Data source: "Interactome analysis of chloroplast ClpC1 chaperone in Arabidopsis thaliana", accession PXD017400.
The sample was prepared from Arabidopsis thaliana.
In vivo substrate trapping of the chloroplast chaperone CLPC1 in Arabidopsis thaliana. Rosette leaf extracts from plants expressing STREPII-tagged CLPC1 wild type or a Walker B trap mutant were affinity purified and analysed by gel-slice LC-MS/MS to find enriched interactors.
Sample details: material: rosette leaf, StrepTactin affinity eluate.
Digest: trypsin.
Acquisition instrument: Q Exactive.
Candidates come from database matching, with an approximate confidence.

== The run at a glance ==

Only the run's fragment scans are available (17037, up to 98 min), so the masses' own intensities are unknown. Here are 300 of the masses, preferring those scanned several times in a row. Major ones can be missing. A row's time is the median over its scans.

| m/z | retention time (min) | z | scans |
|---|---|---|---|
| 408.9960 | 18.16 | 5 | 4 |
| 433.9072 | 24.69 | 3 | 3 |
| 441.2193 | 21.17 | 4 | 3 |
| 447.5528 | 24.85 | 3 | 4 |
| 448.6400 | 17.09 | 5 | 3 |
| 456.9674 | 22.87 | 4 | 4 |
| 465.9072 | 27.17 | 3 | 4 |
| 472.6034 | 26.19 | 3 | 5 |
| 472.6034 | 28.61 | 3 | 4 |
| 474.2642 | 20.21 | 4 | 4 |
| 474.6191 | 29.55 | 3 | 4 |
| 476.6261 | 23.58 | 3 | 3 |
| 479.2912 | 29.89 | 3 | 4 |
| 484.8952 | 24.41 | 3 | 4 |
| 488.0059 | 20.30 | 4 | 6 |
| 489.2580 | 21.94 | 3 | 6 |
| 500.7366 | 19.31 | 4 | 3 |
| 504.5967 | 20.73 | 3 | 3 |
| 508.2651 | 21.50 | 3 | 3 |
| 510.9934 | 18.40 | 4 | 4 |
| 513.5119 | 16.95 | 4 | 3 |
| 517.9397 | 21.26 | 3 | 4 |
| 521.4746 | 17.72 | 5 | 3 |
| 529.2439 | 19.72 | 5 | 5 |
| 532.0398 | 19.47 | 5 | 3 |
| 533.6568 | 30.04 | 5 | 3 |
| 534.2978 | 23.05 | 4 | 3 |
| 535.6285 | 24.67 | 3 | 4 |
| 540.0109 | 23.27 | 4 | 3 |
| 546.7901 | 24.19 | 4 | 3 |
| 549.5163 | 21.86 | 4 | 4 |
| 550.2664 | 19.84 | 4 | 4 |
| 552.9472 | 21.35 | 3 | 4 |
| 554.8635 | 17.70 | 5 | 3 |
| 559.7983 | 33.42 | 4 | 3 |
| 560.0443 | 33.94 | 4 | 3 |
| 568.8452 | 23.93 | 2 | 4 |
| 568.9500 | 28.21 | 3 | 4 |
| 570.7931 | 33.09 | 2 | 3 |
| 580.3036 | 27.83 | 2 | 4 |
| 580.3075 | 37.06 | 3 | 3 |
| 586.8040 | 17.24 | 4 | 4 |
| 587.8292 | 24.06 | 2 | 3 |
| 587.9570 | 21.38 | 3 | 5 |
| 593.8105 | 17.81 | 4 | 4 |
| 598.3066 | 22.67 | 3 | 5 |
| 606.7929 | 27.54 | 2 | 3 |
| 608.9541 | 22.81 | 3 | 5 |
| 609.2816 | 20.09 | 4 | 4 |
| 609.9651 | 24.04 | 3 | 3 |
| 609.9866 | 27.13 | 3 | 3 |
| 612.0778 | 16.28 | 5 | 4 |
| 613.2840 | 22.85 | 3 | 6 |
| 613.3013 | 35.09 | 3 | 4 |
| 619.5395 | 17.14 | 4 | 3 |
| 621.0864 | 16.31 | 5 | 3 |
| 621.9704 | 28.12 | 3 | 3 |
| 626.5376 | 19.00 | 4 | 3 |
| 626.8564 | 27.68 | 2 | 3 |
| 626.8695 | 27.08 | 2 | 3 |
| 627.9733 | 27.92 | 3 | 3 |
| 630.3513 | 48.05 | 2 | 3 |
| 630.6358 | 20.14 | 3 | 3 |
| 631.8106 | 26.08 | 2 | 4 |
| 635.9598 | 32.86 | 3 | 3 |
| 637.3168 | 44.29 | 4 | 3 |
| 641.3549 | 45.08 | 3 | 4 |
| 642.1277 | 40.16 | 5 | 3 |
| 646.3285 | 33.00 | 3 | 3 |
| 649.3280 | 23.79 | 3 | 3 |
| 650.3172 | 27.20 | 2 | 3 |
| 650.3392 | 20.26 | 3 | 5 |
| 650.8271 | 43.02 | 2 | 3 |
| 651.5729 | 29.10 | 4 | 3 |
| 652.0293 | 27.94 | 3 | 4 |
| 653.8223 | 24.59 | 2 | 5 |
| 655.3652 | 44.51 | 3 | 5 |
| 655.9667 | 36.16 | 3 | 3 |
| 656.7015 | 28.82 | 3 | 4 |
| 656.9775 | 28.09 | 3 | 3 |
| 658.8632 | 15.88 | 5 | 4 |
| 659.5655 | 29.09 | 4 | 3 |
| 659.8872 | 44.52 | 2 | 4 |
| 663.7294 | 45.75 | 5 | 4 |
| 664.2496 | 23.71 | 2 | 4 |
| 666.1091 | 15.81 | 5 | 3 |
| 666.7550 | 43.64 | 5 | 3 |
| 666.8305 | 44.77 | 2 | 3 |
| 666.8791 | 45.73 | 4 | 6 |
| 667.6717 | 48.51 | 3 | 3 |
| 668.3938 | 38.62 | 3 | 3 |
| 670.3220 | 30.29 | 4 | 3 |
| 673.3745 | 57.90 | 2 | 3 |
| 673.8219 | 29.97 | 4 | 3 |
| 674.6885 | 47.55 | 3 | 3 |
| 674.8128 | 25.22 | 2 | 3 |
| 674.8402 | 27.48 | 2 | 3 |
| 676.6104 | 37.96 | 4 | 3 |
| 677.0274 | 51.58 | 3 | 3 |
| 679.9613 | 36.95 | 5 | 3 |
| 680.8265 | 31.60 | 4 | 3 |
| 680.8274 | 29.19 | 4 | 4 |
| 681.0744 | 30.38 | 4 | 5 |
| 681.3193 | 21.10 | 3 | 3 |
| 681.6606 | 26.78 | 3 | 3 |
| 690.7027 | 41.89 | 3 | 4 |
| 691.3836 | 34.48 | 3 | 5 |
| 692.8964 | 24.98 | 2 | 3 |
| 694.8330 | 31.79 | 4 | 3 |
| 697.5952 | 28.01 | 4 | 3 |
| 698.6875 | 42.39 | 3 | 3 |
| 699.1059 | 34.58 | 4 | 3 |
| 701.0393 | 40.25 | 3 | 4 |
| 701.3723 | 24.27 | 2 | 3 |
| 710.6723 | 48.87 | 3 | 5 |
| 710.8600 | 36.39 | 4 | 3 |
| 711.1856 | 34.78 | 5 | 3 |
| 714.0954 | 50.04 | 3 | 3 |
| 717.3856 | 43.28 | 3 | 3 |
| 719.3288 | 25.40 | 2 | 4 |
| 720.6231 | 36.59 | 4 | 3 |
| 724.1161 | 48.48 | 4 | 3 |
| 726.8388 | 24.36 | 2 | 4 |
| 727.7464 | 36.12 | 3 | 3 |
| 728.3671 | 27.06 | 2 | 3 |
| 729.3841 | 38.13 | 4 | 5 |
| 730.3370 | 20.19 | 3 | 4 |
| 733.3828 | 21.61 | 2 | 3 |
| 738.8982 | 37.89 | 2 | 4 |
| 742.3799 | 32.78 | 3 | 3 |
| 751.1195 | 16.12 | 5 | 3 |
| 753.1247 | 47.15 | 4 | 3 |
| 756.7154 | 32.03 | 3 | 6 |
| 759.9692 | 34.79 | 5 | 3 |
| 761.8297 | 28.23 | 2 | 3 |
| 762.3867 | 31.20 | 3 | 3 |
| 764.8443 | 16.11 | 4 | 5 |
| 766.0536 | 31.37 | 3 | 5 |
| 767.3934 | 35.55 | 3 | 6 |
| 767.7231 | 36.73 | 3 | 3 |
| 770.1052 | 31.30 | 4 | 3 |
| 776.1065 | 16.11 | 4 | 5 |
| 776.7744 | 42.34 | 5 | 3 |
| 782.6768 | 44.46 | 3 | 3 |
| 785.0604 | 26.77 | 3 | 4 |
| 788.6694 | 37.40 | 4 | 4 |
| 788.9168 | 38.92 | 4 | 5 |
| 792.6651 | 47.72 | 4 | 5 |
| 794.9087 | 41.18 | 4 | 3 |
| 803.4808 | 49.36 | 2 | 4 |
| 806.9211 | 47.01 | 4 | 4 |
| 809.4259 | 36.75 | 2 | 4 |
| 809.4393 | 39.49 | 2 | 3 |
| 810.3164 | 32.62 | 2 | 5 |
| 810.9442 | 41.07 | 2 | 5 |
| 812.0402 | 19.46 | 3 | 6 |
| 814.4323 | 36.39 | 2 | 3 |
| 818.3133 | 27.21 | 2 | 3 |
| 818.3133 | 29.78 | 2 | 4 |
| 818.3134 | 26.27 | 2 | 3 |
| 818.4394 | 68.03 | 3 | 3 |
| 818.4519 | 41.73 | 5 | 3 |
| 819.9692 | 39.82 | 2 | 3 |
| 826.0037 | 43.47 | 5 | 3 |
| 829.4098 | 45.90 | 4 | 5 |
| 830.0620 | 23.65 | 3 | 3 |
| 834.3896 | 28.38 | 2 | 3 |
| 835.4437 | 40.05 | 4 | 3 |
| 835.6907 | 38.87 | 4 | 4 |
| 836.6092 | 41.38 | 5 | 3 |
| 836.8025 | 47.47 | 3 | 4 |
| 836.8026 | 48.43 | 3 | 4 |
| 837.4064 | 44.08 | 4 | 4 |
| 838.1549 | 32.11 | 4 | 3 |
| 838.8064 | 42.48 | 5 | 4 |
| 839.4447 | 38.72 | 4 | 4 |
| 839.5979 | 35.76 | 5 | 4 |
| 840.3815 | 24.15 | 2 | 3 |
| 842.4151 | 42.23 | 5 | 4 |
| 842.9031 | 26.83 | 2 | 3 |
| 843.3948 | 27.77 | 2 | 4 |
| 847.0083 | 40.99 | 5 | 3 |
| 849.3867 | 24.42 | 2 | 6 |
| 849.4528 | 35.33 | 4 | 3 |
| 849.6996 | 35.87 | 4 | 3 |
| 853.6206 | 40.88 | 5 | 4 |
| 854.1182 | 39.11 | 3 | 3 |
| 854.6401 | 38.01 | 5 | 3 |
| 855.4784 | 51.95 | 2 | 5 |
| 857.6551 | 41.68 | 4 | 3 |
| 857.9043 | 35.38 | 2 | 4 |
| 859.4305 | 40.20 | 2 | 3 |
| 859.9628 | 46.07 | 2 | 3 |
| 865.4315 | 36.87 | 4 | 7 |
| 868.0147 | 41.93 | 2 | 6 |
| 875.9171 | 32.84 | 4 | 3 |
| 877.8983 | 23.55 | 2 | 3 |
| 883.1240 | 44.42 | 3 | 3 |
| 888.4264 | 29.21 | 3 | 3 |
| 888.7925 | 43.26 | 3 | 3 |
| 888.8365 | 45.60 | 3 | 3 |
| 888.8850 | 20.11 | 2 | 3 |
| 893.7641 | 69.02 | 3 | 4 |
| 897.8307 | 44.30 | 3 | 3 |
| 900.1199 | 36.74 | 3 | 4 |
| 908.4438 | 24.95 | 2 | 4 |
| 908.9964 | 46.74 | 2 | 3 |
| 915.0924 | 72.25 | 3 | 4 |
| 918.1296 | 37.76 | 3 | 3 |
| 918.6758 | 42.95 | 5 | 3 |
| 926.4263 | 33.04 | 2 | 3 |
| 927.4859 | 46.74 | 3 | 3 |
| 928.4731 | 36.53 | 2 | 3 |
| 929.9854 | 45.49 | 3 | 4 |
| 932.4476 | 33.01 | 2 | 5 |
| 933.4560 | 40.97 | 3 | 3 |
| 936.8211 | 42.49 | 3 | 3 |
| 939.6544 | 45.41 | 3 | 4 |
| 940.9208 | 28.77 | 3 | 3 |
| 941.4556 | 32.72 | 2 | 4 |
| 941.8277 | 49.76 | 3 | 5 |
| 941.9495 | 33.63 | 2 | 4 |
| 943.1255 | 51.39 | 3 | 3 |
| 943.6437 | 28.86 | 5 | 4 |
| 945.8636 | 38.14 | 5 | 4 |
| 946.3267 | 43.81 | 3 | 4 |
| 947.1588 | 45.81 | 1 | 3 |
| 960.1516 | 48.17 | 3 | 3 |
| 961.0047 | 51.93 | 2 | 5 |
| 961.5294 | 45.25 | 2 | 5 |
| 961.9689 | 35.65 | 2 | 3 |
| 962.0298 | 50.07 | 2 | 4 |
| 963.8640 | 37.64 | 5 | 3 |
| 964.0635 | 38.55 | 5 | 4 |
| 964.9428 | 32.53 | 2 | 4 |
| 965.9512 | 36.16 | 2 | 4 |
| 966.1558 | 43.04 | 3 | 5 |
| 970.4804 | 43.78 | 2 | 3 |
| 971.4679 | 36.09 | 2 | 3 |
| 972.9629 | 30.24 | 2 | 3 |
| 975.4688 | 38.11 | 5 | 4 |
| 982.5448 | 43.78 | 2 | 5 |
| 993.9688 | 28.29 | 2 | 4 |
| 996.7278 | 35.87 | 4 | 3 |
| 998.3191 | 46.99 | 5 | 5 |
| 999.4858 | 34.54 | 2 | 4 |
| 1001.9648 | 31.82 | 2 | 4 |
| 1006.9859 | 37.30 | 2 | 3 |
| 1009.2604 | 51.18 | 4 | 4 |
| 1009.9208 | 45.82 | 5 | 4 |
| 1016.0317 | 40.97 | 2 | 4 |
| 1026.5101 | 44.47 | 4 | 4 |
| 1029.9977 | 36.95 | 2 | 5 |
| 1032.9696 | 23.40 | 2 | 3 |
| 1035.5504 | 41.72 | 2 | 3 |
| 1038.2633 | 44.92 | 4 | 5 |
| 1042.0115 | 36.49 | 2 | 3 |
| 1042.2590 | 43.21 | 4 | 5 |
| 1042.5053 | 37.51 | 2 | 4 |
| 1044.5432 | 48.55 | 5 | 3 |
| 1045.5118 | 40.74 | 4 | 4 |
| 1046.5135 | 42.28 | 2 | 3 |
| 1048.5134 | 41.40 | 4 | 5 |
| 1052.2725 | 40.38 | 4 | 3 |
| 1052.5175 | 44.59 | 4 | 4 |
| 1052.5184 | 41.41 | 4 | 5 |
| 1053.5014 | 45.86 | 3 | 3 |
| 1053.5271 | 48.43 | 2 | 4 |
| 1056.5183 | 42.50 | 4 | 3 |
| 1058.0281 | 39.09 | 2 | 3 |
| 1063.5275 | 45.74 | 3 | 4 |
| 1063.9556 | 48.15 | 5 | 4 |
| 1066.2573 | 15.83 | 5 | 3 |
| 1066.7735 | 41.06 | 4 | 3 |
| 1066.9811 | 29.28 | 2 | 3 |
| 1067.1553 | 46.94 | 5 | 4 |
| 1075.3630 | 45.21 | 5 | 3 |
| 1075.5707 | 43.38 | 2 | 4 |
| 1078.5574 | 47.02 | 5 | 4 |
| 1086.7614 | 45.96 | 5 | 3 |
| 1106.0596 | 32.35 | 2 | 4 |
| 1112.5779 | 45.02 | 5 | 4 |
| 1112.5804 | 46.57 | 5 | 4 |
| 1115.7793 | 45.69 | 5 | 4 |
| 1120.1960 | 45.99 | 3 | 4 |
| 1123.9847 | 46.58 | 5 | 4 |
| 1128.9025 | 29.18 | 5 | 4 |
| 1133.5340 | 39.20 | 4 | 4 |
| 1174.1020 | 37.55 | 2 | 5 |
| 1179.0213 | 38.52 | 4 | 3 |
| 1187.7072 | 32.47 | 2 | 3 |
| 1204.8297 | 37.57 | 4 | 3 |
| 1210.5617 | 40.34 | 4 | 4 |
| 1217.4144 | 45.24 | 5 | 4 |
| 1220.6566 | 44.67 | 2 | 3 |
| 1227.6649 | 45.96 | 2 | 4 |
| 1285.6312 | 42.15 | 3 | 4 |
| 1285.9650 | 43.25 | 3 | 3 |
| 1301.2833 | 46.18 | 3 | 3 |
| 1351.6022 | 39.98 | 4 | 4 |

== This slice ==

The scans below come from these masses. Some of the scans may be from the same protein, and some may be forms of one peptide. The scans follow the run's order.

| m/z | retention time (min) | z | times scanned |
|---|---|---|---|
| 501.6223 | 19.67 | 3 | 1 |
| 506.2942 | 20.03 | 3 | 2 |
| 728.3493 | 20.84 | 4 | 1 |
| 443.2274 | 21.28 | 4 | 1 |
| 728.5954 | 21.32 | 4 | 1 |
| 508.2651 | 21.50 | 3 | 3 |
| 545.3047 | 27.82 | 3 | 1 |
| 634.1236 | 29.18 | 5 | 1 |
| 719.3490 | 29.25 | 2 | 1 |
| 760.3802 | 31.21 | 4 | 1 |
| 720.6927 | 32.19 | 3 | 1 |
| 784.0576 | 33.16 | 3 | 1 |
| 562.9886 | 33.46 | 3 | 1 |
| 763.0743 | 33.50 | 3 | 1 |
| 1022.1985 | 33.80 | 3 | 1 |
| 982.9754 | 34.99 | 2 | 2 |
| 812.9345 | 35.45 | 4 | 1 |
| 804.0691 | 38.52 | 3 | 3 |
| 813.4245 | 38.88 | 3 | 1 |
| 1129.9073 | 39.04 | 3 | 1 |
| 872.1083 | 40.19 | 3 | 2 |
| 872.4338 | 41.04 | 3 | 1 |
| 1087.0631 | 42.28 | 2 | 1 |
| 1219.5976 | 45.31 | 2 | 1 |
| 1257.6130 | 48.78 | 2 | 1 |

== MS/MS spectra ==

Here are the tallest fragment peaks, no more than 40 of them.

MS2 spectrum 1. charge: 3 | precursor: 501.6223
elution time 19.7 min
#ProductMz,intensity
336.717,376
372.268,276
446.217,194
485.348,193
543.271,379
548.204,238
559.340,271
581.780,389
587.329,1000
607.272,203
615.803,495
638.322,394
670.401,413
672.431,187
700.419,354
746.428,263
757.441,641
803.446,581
Identified fragments: 485.35 is y4, 746.43 is y6 +C[+57.0215]T, 803.45 is y7 +G, 670.40 is y12++, 587.33 is b5, 700.42 is b6 +L, 757.44 is b7 +G, 559.34 is a5
Proposed sequence: YGRPLLGC[+57.0215]TIKPK
Est. probability: 0.90
Alternative assignments: none
Source protein: Ribulose bisphosphate carboxylase large chain (rbcL, O03042)

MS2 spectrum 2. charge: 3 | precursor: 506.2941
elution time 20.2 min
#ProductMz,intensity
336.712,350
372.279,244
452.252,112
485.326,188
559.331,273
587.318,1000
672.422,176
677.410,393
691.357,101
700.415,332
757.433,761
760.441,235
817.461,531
Identified fragments: 760.44 is y6, 817.46 is y7 +G, 677.41 is y12++, 700.42 is b6, 757.43 is b7 +G, 672.42 is a6
Proposed sequence: YGRPLLGC[+57.0215]TIK[+14.0157]PK
Est. probability: 0.35
Alternative assignments: none
Source protein: Ribulose bisphosphate carboxylase large chain (rbcL, O03042), if the peptide is right

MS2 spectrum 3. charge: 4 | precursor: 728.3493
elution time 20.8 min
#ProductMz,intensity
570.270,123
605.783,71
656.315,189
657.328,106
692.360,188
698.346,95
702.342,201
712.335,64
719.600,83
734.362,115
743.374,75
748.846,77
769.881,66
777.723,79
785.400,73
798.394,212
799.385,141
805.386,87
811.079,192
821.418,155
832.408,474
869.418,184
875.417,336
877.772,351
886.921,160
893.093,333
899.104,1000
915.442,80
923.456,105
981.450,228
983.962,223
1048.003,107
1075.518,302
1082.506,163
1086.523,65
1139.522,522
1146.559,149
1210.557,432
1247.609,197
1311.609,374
Identified fragments: 821.42 is y6, 981.45 is y7 +C[+57.0215], 1082.51 is y8 +T, 1139.52 is y9 +G, 570.27 is y9++, 1210.56 is y10 +A, 605.78 is y10++, 1311.61 is y11 +T, 656.32 is y11++, 748.85 is y13++ +NA, 805.39 is y14++ +L, 886.92 is y15++ +Y, 983.96 is y17++ +GH, 1048.00 is y18++ +K, 832.41 is y22+++, 875.42 is y23+++ +E, 899.10 is y24+++ +A, 1075.52 is y9-CH4SO, 1146.56 is y10-CH4SO, 1247.61 is y11-CH4SO
Proposed sequence: SQAETGEIKGHYLNATAGTC[+57.0215]EEM[+15.9949]IKR
Est. probability: 0.50
Alternative assignments: SQAETGEIKGHYLNATAGTC[+57.0215]EEM[+15.9949]LKR (0.50)
Source protein: Ribulose bisphosphate carboxylase large chain (rbcL, O03042)

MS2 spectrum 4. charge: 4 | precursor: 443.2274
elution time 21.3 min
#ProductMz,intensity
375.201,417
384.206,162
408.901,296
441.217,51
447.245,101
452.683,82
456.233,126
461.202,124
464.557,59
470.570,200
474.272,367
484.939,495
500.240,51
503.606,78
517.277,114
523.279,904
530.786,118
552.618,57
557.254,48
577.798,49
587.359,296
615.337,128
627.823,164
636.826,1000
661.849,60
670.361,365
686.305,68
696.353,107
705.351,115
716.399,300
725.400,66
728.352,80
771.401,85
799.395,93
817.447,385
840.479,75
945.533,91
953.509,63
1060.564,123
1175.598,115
Identified fragments: 375.20 is y3 +AER, 474.27 is y4 +V, 587.36 is y5 +L, 716.40 is y6 +E, 817.45 is y7 +T, 945.53 is y8 +K, 1060.56 is y9 +D, 530.79 is y9++, 1175.60 is y10 +D, 636.83 is y11++ +P, 705.35 is y12++ +H, 470.57 is y12+++, 552.62 is y14+++ +FV, 627.82 is y11-H2O++, 696.35 is y12-H2O++, 384.21 is FVH internal, 557.25 is PDDKT internal, 686.31 is PDDKTE internal
Proposed sequence: GGFVHPDDKTELVAER
Est. probability: 0.99
Alternative assignments: none
Source protein: Late embryogenesis abundant protein 32 (ECP31, Q9LJ95)

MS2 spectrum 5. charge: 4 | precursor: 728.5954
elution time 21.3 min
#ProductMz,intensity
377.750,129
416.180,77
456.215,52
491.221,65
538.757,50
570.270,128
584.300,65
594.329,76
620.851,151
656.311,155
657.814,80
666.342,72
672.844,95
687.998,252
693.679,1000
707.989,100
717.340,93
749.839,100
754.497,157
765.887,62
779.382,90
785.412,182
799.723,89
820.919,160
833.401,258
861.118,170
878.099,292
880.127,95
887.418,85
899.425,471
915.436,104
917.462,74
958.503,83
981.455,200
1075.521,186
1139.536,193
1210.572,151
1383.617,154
Identified fragments: 981.46 is y7, 491.22 is y7++, 1139.54 is y9 +GT, 570.27 is y9++, 1210.57 is y10 +A, 656.31 is y11++ +T, 887.42 is y15++, 899.43 is y24+++, 416.18 is b4, 915.44 is b18++, 917.46 is y7-CH4SO, 1075.52 is y9-CH4SO
Proposed sequence: SQAETGEIKGHYLN[+0.9840]ATAGTC[+57.0215]EEM[+15.9949]IKR
Est. probability: 0.40
Alternative assignments: SQAETGEIKGHYLN[+0.9840]ATAGTC[+57.0215]EEM[+15.9949]LKR (0.40)
Source protein: Ribulose bisphosphate carboxylase large chain (rbcL, O03042)

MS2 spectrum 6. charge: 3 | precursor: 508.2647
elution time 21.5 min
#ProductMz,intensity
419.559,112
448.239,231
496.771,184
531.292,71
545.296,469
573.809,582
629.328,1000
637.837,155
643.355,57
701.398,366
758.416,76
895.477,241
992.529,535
Identified fragments: 531.29 is y4, 701.40 is y6 +GI, 895.48 is y7 +H[+57.0215], 448.24 is y7++, 992.53 is y8 +P, 496.77 is y8++, 545.30 is y9++ +P, 573.81 is y10++ +G, 637.84 is y11++ +Q, 629.33 is y11-NH3++
Proposed sequence: TFQGPPH[+57.0215]GIQVER
Est. probability: 0.70
Alternative assignments: none
Source protein: Ribulose bisphosphate carboxylase large chain (rbcL, O03042), if the peptide is right

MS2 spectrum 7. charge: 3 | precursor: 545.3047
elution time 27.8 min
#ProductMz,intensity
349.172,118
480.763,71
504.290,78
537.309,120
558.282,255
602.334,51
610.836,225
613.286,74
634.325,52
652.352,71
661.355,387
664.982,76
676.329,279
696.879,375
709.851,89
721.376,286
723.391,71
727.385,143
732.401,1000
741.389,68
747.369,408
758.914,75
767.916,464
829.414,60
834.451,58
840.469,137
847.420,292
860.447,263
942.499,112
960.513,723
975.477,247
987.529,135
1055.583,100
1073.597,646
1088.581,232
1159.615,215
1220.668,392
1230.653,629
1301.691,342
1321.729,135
Identified fragments: 349.17 is y3 +DSK, 732.40 is y6 +RNI, 847.42 is y7 +D, 960.51 is y8 +I, 480.76 is y8++, 1073.60 is y9 +I, 537.31 is y9++, 1220.67 is y10 +F, 610.84 is y10++, 1321.73 is y11 +T, 661.36 is y11++, 696.88 is y12++ +A, 767.92 is y14++ +AA, 558.28 is y5-H2O, 829.41 is y7-H2O, 942.50 is y8-H2O, 1055.58 is y9-H2O, 652.35 is y11-H2O++, 723.39 is y13-H2O++, 758.91 is y14-H2O++
Proposed sequence: VAAATFIIDRNIDSK
Est. probability: 0.99
Alternative assignments: none
Source protein: Rubisco accumulation factor 1.2, chloroplastic (RAF1.2, Q9SR19)

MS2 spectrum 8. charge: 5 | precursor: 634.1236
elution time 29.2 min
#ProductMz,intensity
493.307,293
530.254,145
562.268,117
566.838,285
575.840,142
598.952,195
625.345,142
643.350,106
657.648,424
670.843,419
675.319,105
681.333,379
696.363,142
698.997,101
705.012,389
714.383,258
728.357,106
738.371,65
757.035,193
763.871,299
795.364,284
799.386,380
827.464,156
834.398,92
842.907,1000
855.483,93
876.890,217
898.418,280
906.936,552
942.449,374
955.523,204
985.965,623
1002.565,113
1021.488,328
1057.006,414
Identified fragments: 670.84 is y11++, 728.36 is y12++ +D, 763.87 is y13++ +A, 799.39 is y14++ +A, 842.91 is y15++ +S, 562.27 is y15+++, 906.94 is y16++ +Q, 942.45 is y17++ +A, 985.97 is y18++ +S, 657.65 is y18+++, 1021.49 is y19++ +A, 681.33 is y19+++, 1057.01 is y20++ +A, 705.01 is y20+++, 757.04 is y22+++ +GV, 530.25 is b6, 643.35 is b7 +I, 714.38 is b8 +A, 827.46 is b9 +L, 955.52 is b11 +AG, 834.40 is y15-NH3++, 898.42 is y16-NH3++, 696.36 is b8-H2O
Proposed sequence: ASGTNVIALAGVAASAQSAADHNATVDRDERK
Est. probability: 0.99
Alternative assignments: none
Source protein: Late embryogenesis abundant protein 32 (ECP31, Q9LJ95)

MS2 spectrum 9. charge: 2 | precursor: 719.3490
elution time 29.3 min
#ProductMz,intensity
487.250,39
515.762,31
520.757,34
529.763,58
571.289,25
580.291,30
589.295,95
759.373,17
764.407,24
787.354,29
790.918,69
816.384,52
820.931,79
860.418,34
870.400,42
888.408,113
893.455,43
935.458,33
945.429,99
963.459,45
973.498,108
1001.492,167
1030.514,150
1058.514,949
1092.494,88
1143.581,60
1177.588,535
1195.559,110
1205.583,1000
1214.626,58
Identified fragments: 1195.56 is y11, 571.29 is b5, 787.35 is b7 +ES, 888.41 is b8 +T, 1001.49 is b9 +L, 1058.51 is b10 +G, 529.76 is b10++, 1205.58 is b11 +F, 870.40 is b8-H2O, 520.76 is b10-H2O++, 860.42 is a8, 973.50 is a9, 1030.51 is a10, 1177.59 is a11
Proposed sequence: LEGDRESTLGFVD
Est. probability: 0.99
Alternative assignments: none
Source protein: Ribulose bisphosphate carboxylase large chain (rbcL, O03042)

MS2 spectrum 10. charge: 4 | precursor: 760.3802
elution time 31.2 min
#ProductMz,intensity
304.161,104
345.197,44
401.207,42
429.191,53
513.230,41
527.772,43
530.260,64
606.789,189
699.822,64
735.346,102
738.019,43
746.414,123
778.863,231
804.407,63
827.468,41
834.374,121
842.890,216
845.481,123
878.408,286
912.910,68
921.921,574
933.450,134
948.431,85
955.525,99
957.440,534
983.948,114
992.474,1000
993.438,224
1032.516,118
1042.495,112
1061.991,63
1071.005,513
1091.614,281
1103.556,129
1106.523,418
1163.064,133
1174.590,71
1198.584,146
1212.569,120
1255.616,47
Compared with scan 8, the neutral mass is about 128.09 Da lighter. Shared peaks include scan 8's b6, b9 and b11. Shifted by that mass, divided by the ion's charge: that scan's y11++ to 606.79 (y10++ here), y13++ to 699.82 (y12++ here), y14++ to 735.35 (y13++ here), y15++ to 778.86 (y14++ here), y16++ to 842.89 (y15++ here).
Identified fragments: 304.16 is y2 +ER, 1212.57 is y10, 606.79 is y10++, 699.82 is y12++ +AD, 735.35 is y13++ +A, 778.86 is y14++ +S, 842.89 is y15++ +Q, 878.41 is y16++ +A, 921.92 is y17++ +S, 957.44 is y18++ +A, 1042.50 is y20++ +VA, 1071.01 is y21++ +G, 1106.52 is y22++ +A, 738.02 is y22+++, 1163.06 is y23++ +L, 1198.58 is y24++ +A, 530.26 is b6, 827.47 is b9 +IAL, 955.53 is b11 +AG, 834.37 is y15-NH3++, 912.91 is y17-H2O++, 948.43 is y18-H2O++, 983.95 is y19-H2O++, 1061.99 is y21-H2O++, 513.23 is b6-NH3
Proposed sequence: ASGTNVIALAGVAASAQSAADHNATVDRDER
Est. probability: 0.99
Alternative assignments: none
Source protein: Late embryogenesis abundant protein 32 (ECP31, Q9LJ95)

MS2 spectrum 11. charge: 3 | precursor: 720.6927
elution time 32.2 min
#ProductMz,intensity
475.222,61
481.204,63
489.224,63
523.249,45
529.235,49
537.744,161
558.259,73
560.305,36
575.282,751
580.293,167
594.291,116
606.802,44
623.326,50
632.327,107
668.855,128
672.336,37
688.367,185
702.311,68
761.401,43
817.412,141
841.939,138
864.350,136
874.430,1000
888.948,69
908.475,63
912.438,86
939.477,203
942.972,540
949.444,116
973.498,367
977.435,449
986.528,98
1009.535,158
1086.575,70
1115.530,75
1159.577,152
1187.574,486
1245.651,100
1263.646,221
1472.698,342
Identified fragments: 575.28 is y5, 688.37 is y6 +I, 817.41 is y7 +E, 874.43 is y8 +G, 973.50 is y9 +V, 1086.58 is y10 +L, 942.97 is y17++, 864.35 is b7, 977.44 is b8 +L, 489.22 is b8++, 537.74 is b9++ +P, 1187.57 is b10 +L, 594.29 is b10++, 672.34 is b12++ +VG, 1472.70 is b13 +E, 558.26 is y5-NH3, 529.24 is b9-NH3++, 949.44 is a8, 1159.58 is a10
Proposed sequence: FQSDDRDLPLVGEIPSSER
Est. probability: 0.99
Alternative assignments: none
Source protein: Protein transport protein SEC31 homolog B (SEC31B, Q8L611)

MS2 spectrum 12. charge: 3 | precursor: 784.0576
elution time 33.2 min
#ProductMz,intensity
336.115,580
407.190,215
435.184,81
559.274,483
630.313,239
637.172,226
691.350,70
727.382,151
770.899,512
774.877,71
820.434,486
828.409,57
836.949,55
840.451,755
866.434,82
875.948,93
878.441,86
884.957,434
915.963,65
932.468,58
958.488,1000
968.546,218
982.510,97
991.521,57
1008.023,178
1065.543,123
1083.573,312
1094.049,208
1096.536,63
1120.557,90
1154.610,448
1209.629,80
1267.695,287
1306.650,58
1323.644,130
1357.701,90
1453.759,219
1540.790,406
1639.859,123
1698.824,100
Identified fragments: 559.27 is y5, 630.31 is y6 +A, 840.45 is y8 +PI, 968.55 is y9 +K, 1083.57 is y10 +D, 1154.61 is y11 +A, 1267.70 is y12 +L, 1453.76 is y14 +GE, 727.38 is y14++, 1540.79 is y15 +S, 770.90 is y15++, 1639.86 is y16 +V, 820.43 is y16++, 884.96 is y17++ +E, 958.49 is y18++ +F, 1008.02 is y19++ +V, 1065.54 is y20++ +D, 1094.05 is y21++ +G, 875.95 is y17-H2O++
Proposed sequence: YGDVFEVSGELADKPIAPEDAK
Est. probability: 0.99
Alternative assignments: none
Source protein: Late embryogenesis abundant protein 32 (ECP31, Q9LJ95)

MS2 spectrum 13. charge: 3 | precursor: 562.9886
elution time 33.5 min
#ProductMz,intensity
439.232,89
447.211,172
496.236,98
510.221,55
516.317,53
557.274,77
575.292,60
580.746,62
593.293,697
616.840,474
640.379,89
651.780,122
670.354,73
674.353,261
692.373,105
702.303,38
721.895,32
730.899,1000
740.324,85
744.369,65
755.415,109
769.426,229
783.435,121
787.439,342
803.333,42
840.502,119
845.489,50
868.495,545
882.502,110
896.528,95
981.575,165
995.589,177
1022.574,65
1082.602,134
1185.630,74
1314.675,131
Identified fragments: 496.24 is y4, 593.29 is y5 +P, 692.37 is y6 +V, 616.84 is y11++, 674.35 is y12++ +D, 730.90 is y13++ +L, 787.44 is y14++ +L, 783.44 is b7, 896.53 is b8 +I, 995.59 is b9 +V, 575.29 is y5-H2O, 721.90 is y13-H2O++
Proposed sequence: LLLDGRDIVVPGYEK
Est. probability: 0.99
Alternative assignments: none
Source protein: Methylmalonate-semialdehyde dehydrogenase [acylating], mitochondrial (ALDH6B2, Q0WM29)

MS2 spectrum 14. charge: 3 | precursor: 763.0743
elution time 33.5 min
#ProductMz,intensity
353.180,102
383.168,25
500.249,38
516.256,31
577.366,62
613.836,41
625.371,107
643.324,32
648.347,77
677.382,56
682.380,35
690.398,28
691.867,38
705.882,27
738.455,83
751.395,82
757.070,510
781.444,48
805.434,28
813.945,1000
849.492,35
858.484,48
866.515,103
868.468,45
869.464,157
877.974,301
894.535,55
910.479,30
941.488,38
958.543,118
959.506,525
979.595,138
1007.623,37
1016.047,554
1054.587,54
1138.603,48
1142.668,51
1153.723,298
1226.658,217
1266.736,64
Identified fragments: 648.35 is y5, 858.48 is y7 +PI, 1226.66 is y11, 613.84 is y11++, 813.95 is y14++ +PFR, 877.97 is y15++ +Q, 959.51 is y16++ +Y, 1016.05 is y17++ +L, 805.43 is y14-NH3++, 869.46 is y15-NH3++, 353.18 is b3-NH3, 643.32 is b5-H2O, 910.48 is b16-H2O++, 757.07 is prec-H2O+++
Proposed sequence: QQLYQPFRPPSSPIPTQFR
Est. probability: 0.90
Alternative assignments: none
Source protein: Rubisco accumulation factor 1.2, chloroplastic (RAF1.2, Q9SR19)
Apparently also in the isolation window: LGPNYLQLPVNAPK, charge 2, m/z 762.44; its peaks: 625.37 is y6, 738.46 is y7, 866.52 is y8, 979.60 is y9, 1142.67 is y10

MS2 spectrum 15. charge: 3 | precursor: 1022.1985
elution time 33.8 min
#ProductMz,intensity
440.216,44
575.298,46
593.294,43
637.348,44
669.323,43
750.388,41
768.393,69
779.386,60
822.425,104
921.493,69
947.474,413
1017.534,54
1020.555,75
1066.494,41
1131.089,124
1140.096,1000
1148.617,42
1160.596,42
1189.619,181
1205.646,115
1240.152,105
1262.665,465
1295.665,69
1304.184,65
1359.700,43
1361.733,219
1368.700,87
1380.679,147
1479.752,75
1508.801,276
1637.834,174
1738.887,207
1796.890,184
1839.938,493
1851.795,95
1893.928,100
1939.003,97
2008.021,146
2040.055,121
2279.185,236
Identified fragments: 637.35 is y5, 822.43 is y7 +GQ, 921.49 is y8 +V, 1020.56 is y9 +V, 1148.62 is y10 +Q, 1205.65 is y11 +G, 1262.67 is y12 +G, 1361.73 is y13 +V, 1508.80 is y14 +F, 1637.83 is y15 +E, 1738.89 is y16 +T, 1839.94 is y17 +T, 1939.00 is y18 +V, 2040.06 is y19 +T, 2279.19 is y22 +PAA, 1140.10 is y22++, 1189.62 is y23++ +V, 1240.15 is y24++ +T, 1304.18 is y25++ +Q, 1368.70 is y26++ +E, 1131.09 is y22-H2O++, 1295.67 is y25-NH3++, 1359.70 is y26-H2O++, 440.22 is b5-H2O, 669.32 is b7-H2O, 768.39 is b8-H2O
Proposed sequence: GATVEQTVPAATVTTEFVGGQVVGQHVEPR
Est. probability: 0.99
Alternative assignments: none
Source protein: Late embryogenesis abundant protein 32 (ECP31, Q9LJ95)

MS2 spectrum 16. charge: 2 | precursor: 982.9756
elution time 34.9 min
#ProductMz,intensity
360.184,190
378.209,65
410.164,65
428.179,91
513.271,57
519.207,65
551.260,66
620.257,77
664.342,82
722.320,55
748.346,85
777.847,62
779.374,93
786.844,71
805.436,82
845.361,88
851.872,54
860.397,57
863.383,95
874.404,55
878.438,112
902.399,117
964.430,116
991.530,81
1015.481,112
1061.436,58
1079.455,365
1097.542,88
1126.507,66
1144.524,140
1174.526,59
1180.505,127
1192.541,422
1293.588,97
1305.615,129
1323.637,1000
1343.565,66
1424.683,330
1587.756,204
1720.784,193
Identified fragments: 805.44 is y7, 1097.54 is y9 +YE, 1323.64 is y11 +PE, 1424.68 is y12 +T, 1587.76 is y13 +Y, 378.21 is b3 +LTY, 1720.78 is b14, 1305.62 is y11-H2O, 851.87 is b14-H2O++, 620.26 is PEYET internal
Proposed sequence: LTYYTPEYETKDTDIL
Est. probability: 0.90
Alternative assignments: none
Source protein: Ribulose bisphosphate carboxylase large chain (rbcL, O03042)

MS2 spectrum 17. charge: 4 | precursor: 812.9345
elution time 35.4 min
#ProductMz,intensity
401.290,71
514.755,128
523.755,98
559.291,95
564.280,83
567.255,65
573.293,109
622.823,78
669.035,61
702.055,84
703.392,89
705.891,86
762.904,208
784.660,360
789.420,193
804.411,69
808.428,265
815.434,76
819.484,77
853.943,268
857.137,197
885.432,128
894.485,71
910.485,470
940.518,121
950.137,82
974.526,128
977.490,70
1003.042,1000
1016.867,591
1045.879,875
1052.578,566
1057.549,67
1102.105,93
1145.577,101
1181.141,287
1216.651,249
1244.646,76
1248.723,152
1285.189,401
Identified fragments: 401.29 is y3 +LLR, 819.48 is y7, 703.39 is y12++, 789.42 is y14++ +GD, 853.94 is y15++ +E, 910.49 is y16++ +L, 974.53 is y17++ +K, 1003.04 is y18++ +G, 669.04 is y18+++, 1052.58 is y19++ +V, 702.06 is y19+++, 1102.11 is y20++ +V, 1181.14 is y22++ +GT, 1216.65 is y23++ +A, 1285.19 is y24++ +H, 857.14 is y24+++, 940.52 is y26+++ +HI, 1016.87 is y29+++ +GGD, 1045.88 is y30+++ +S, 784.66 is y30++++, 567.26 is b6, 523.76 is b11++, 1145.58 is b12 +V, 573.29 is b12++, 1244.65 is b13 +V, 622.82 is b13++, 950.14 is b28+++, 514.76 is b11-H2O++, 564.28 is b12-H2O++, 762.90 is b16-H2O++, 808.43 is prec-H2O++++
Proposed sequence: LSGGDHIHAGTVVGKLEGDRESTLGFVDLLR
Est. probability: 0.99
Alternative assignments: none
Source protein: Ribulose bisphosphate carboxylase large chain (rbcL, O03042)

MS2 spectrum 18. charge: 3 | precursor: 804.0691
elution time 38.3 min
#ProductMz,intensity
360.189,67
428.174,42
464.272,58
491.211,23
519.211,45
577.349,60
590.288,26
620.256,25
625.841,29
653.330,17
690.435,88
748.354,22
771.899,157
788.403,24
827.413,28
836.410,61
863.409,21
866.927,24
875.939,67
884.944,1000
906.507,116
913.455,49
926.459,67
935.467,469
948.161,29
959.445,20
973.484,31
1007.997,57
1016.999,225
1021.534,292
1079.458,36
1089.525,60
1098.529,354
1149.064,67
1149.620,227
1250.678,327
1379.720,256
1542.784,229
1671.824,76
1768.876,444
Against scan 16, this peptide measures about 445.25 Da heavier. Shifted by that mass: scan 16's y7 to 1250.68 (y11 here), y9 to 1542.78 (y13 here), y11 to 1768.88 (y15 here).
Identified fragments: 577.35 is y5, 690.44 is y6 +I, 906.51 is y8 +TD, 1021.53 is y9 +D, 1149.62 is y10 +K, 1250.68 is y11 +T, 625.84 is y11++, 1379.72 is y12 +E, 1542.78 is y13 +Y, 771.90 is y13++, 1671.82 is y14 +E, 836.41 is y14++, 1768.88 is y15 +P, 884.94 is y15++, 935.47 is y16++ +T, 1017.00 is y17++ +Y, 1098.53 is y18++ +Y, 1149.06 is y19++ +T, 827.41 is y14-H2O++, 875.94 is y15-H2O++, 926.46 is y16-H2O++, 1008.00 is y17-H2O++, 1089.53 is y18-H2O++, 360.19 is b3-H2O, 491.21 is YTPE internal, 519.21 is PEYE internal, 620.26 is PEYET internal, 748.35 is PEYETK internal
Proposed sequence: LTYYTPEYETKDTDILAAFR
Est. probability: 0.99
Alternative assignments: none
Source protein: Ribulose bisphosphate carboxylase large chain (rbcL, O03042)

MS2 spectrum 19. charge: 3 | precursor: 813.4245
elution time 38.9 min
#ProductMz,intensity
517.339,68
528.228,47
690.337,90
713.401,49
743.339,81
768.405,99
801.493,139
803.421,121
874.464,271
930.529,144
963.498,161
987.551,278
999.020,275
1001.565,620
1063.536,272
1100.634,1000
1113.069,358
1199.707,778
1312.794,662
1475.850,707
Identified fragments: 517.34 is y4, 801.49 is y7 +NGL, 930.53 is y8 +E, 1001.57 is y9 +A, 1100.63 is y10 +V, 1199.71 is y11 +V, 1312.79 is y12 +L, 1475.85 is y13 +Y, 963.50 is y17++, 999.02 is y18++ +A, 1063.54 is y19++ +E, 1113.07 is y20++ +V
Proposed sequence: NVVEADDGYYLVVAENGLKLEK
Est. probability: 0.99
Alternative assignments: none
Source protein: Rubisco accumulation factor 1.2, chloroplastic (RAF1.2, Q9SR19)

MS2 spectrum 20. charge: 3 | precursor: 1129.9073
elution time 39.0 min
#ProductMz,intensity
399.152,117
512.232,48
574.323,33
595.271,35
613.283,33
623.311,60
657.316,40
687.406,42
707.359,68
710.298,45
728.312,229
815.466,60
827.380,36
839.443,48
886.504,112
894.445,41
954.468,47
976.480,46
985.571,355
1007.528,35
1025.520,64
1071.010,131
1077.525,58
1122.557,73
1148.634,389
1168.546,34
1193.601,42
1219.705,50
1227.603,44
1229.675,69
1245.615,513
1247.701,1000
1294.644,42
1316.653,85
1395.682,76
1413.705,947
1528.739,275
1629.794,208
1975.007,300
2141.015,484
Identified fragments: 657.32 is y6, 976.48 is y9 +TFA, 1077.53 is y10 +T, 1245.62 is y12 +PA, 623.31 is y12++, 1316.65 is y13 +A, 1413.71 is y14 +P, 707.36 is y14++, 1528.74 is y15 +D, 1629.79 is y16 +T, 2141.02 is y21, 1071.01 is y21++, 574.32 is b6, 687.41 is b7 +I, 815.47 is b8 +Q, 886.50 is b9 +A, 985.57 is b10 +V, 1148.63 is b11 +Y, 1247.70 is b12 +V, 1975.01 is b19, 1227.60 is y12-H2O, 1219.71 is a12, 399.15 is PADD internal, 613.28 is PADDLT internal
Proposed sequence: KGSITSIQAVYVPADDLTDPAPATTFAHLDATT
Est. probability: 0.90
Alternative assignments: none
Source protein: ATP synthase subunit beta, chloroplastic (atpB, P19366)

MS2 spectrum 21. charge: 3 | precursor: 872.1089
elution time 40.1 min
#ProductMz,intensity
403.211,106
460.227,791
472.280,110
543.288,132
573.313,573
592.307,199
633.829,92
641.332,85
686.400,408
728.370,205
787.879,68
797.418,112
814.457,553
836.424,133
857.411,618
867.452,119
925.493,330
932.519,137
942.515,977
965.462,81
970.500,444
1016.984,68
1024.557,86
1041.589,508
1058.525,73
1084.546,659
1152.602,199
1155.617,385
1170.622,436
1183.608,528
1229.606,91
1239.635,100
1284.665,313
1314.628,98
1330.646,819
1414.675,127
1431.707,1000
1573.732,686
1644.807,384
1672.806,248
Identified fragments: 403.21 is y3 +NNR, 460.23 is y4 +G, 573.31 is y5 +L, 686.40 is y6 +L, 814.46 is y7 +Q, 942.52 is y8 +Q, 1041.59 is y9 +V, 1170.62 is y10 +E, 1330.65 is y11 +C[+57.0215], 1431.71 is y12 +T, 1644.81 is y14 +NV, 543.29 is b5, 728.37 is b7 +GQ, 857.41 is b8 +E, 970.50 is b9 +I, 1084.55 is b10 +N, 1183.61 is b11 +V, 592.31 is b11++, 1284.67 is b12 +T, 1573.73 is b14 +C[+57.0215]E, 1672.81 is b15 +V, 797.42 is y7-NH3, 925.49 is y8-NH3, 1024.56 is y9-NH3, 1152.60 is y10-H2O, 1414.68 is y12-NH3, 633.83 is b12-H2O++, 1155.62 is a11
Proposed sequence: GRDTLGQEINVTC[+57.0215]EVQQLLGNNR
Est. probability: 0.99
Alternative assignments: none
Source protein: ATP synthase subunit beta, chloroplastic (atpB, P19366)

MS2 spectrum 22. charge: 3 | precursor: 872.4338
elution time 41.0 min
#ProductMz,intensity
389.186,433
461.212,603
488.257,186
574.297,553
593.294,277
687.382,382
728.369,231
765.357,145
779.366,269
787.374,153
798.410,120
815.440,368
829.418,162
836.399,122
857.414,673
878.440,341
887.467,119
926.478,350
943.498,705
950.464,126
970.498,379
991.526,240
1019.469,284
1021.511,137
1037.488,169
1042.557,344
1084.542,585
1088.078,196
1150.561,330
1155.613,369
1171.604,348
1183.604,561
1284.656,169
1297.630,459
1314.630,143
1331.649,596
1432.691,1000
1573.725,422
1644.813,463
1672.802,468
Against scan 21, the neutral mass is about 0.97 Da heavier. Shared peaks include scan 21's b7, b8, b9, b10, b11, b12, b14 and b15. Shifted by that mass: scan 21's y4 to 461.21, y5 to 574.30, y6 to 687.38, y7 to 815.44, y8 to 943.50.
Identified fragments: 461.21 is y4, 574.30 is y5 +L, 687.38 is y6 +L, 815.44 is y7 +Q, 943.50 is y8 +Q, 1042.56 is y9 +V, 1171.60 is y10 +E, 1331.65 is y11 +C[+57.0215], 1432.69 is y12 +T, 728.37 is b7, 857.41 is b8 +E, 970.50 is b9 +I, 1084.54 is b10 +N, 1183.60 is b11 +V, 1284.66 is b12 +T, 1573.73 is b14 +C[+57.0215]E, 787.37 is b14++, 1672.80 is b15 +V, 1021.51 is b18++ +QQL, 798.41 is y7-NH3, 926.48 is y8-NH3, 1314.63 is y11-NH3, 829.42 is a8, 1155.61 is a11, 1644.81 is a15
Proposed sequence: GRDTLGQEINVTC[+57.0215]EVQQLLGNN[+0.9840]R
Est. probability: 0.65
Alternative assignments: GRDTLGQEINVTC[+57.0215]EVQQLLGN[+0.9840]NR (0.35)
Source protein: ATP synthase subunit beta, chloroplastic (atpB, P19366)

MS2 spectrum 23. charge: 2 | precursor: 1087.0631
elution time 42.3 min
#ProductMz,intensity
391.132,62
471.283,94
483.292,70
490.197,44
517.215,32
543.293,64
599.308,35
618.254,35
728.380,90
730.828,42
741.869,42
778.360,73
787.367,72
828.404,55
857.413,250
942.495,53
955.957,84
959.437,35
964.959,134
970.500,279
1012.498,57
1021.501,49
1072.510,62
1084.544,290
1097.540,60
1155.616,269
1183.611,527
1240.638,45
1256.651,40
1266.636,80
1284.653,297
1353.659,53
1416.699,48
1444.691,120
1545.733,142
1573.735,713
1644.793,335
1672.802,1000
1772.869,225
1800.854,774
Against scan 21, this peptide measures about 441.19 Da lighter. Shared peaks include scan 21's b7, b8, b9, b10, b11, b12, b14 and b15.
Identified fragments: 543.29 is b5, 728.38 is b7 +GQ, 857.41 is b8 +E, 970.50 is b9 +I, 1084.54 is b10 +N, 1183.61 is b11 +V, 1284.65 is b12 +T, 1444.69 is b13 +C[+57.0215], 1573.74 is b14 +E, 787.37 is b14++, 1672.80 is b15 +V, 1800.85 is b16 +Q, 964.96 is b17++ +Q, 1021.50 is b18++ +L, 483.29 is y4-H2O, 1266.64 is b12-H2O, 778.36 is b14-H2O++, 828.40 is b15-NH3++, 955.96 is b17-H2O++, 1012.50 is b18-H2O++, 1155.62 is a11, 1416.70 is a13, 1545.73 is a14, 1772.87 is a16, 391.13 is TC[+57.0215]E internal, 490.20 is VTC[+57.0215]E internal
Proposed sequence: GRDTLGQEINVTC[+57.0215]EVQQLL
Est. probability: 0.90
Alternative assignments: none
Source protein: ATP synthase subunit beta, chloroplastic (atpB, P19366)

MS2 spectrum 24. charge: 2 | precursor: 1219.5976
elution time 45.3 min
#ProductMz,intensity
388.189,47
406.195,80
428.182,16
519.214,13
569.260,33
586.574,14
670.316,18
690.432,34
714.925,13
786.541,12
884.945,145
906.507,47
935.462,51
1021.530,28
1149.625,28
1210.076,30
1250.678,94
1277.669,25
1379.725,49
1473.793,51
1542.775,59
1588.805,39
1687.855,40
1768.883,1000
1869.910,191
Against scan 18, the neutral mass is about 28.00 Da heavier. The peaks in common include that scan's y9, y10, y11, y12, y13, y15, y15++ and y16++.
Identified fragments: 690.43 is y6, 906.51 is y8 +TD, 1021.53 is y9 +D, 1149.63 is y10 +K, 1250.68 is y11 +T, 1379.73 is y12 +E, 1542.78 is y13 +Y, 1768.88 is y15 +PE, 884.95 is y15++, 1869.91 is y16 +T, 935.46 is y16++, 406.20 is b3 +[+27.9949]-LTY, 569.26 is b4 +Y, 670.32 is b5 +T, 388.19 is b3-H2O, 428.18 is TYY internal
Proposed sequence: [+27.9949]-LTYYTPEYETKDTDILAAFR
Est. probability: 0.65
Alternative assignments: LT[+27.9949]YYTPEYETKDTDILAAFR (0.20)
Source protein: Ribulose bisphosphate carboxylase large chain (rbcL, O03042)

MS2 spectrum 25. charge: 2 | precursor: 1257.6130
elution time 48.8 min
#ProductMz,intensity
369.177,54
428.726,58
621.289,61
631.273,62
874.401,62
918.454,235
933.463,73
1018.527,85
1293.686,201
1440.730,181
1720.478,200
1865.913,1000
Identified fragments: 918.45 is y9, 1293.69 is y12 +YLV, 1440.73 is y13 +F, 1865.91 is y17, 933.46 is y17++, 631.27 is b6-H2O
Proposed sequence: GEFDSLPEQAFYLVGNIDEATAK
Est. probability: 0.60
Alternative assignments: none
Source protein: ATP synthase subunit beta, chloroplastic (atpB, P19366), if the peptide is right

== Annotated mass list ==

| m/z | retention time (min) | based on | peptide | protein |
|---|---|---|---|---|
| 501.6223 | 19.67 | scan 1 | YGRPLLGC[+57.0215]TIKPK | rbcL |
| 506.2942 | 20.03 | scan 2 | YGRPLLGC[+57.0215]TIK[+14.0157]PK (only a guess) | rbcL, if the peptide is right |
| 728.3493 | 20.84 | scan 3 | SQAETGEIKGHYLNATAGTC[+57.0215]EEM[+15.9949]IKR (I or L uncertain) | rbcL |
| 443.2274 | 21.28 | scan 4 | GGFVHPDDKTELVAER | ECP31 |
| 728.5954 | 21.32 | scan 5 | SQAETGEIKGHYLN[+0.9840]ATAGTC[+57.0215]EEM[+15.9949]IKR (I or L uncertain) | rbcL |
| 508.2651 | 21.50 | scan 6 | TFQGPPH[+57.0215]GIQVER (uncertain) | rbcL, if the peptide is right |
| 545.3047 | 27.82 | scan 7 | VAAATFIIDRNIDSK | RAF1.2 |
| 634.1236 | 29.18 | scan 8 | ASGTNVIALAGVAASAQSAADHNATVDRDERK | ECP31 |
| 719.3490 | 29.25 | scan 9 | LEGDRESTLGFVD | rbcL |
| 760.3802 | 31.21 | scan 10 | ASGTNVIALAGVAASAQSAADHNATVDRDER | ECP31 |
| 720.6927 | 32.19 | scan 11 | FQSDDRDLPLVGEIPSSER | SEC31B |
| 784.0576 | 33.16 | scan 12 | YGDVFEVSGELADKPIAPEDAK | ECP31 |
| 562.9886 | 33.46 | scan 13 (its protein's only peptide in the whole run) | LLLDGRDIVVPGYEK | ALDH6B2 (rests on one peptide) |
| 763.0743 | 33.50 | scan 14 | QQLYQPFRPPSSPIPTQFR | RAF1.2 |
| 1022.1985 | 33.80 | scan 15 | GATVEQTVPAATVTTEFVGGQVVGQHVEPR | ECP31 |
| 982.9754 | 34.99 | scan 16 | LTYYTPEYETKDTDIL | rbcL |
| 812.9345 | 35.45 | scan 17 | LSGGDHIHAGTVVGKLEGDRESTLGFVDLLR | rbcL |
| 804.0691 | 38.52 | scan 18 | LTYYTPEYETKDTDILAAFR | rbcL |
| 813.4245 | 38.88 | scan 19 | NVVEADDGYYLVVAENGLKLEK | RAF1.2 |
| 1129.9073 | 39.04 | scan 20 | KGSITSIQAVYVPADDLTDPAPATTFAHLDATT | atpB |
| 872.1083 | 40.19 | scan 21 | GRDTLGQEINVTC[+57.0215]EVQQLLGNNR | atpB |
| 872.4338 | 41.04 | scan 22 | GRDTLGQEINVTC[+57.0215]EVQQLLGNN[+0.9840]R (site uncertain) | atpB |
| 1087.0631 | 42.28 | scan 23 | GRDTLGQEINVTC[+57.0215]EVQQLL | atpB |
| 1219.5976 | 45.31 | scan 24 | [+27.9949]-LTYYTPEYETKDTDILAAFR (site uncertain) | rbcL |
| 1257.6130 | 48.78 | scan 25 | GEFDSLPEQAFYLVGNIDEATAK (uncertain) | atpB, if the peptide is right |

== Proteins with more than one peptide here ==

- Scans 1, 3, 5, 9, 16, 17, 18 and 24: 6 peptides of Ribulose bisphosphate carboxylase large chain (rbcL, O03042). These scans cover residues 22-41, 165-177, 228-253 and 320-350 of its 479 residues. Scans 2 and 6 may belong here too.
- Scans 4, 8, 10, 12 and 15: 5 peptides of Late embryogenesis abundant protein 32 (ECP31, Q9LJ95). These scans cover residues 15-36, 68-113 and 163-194 of its 256 residues.
- Scans 7, 14 and 19: 3 peptides of Rubisco accumulation factor 1.2, chloroplastic (RAF1.2, Q9SR19). These scans cover residues 62-80, 175-189 and 390-411 of its 449 residues.
- Scans 20, 21, 22 and 23: 3 peptides of ATP synthase subunit beta, chloroplastic (atpB, P19366). These scans cover residues 51-73 and 318-350 of its 498 residues. Scan 25 may belong here too.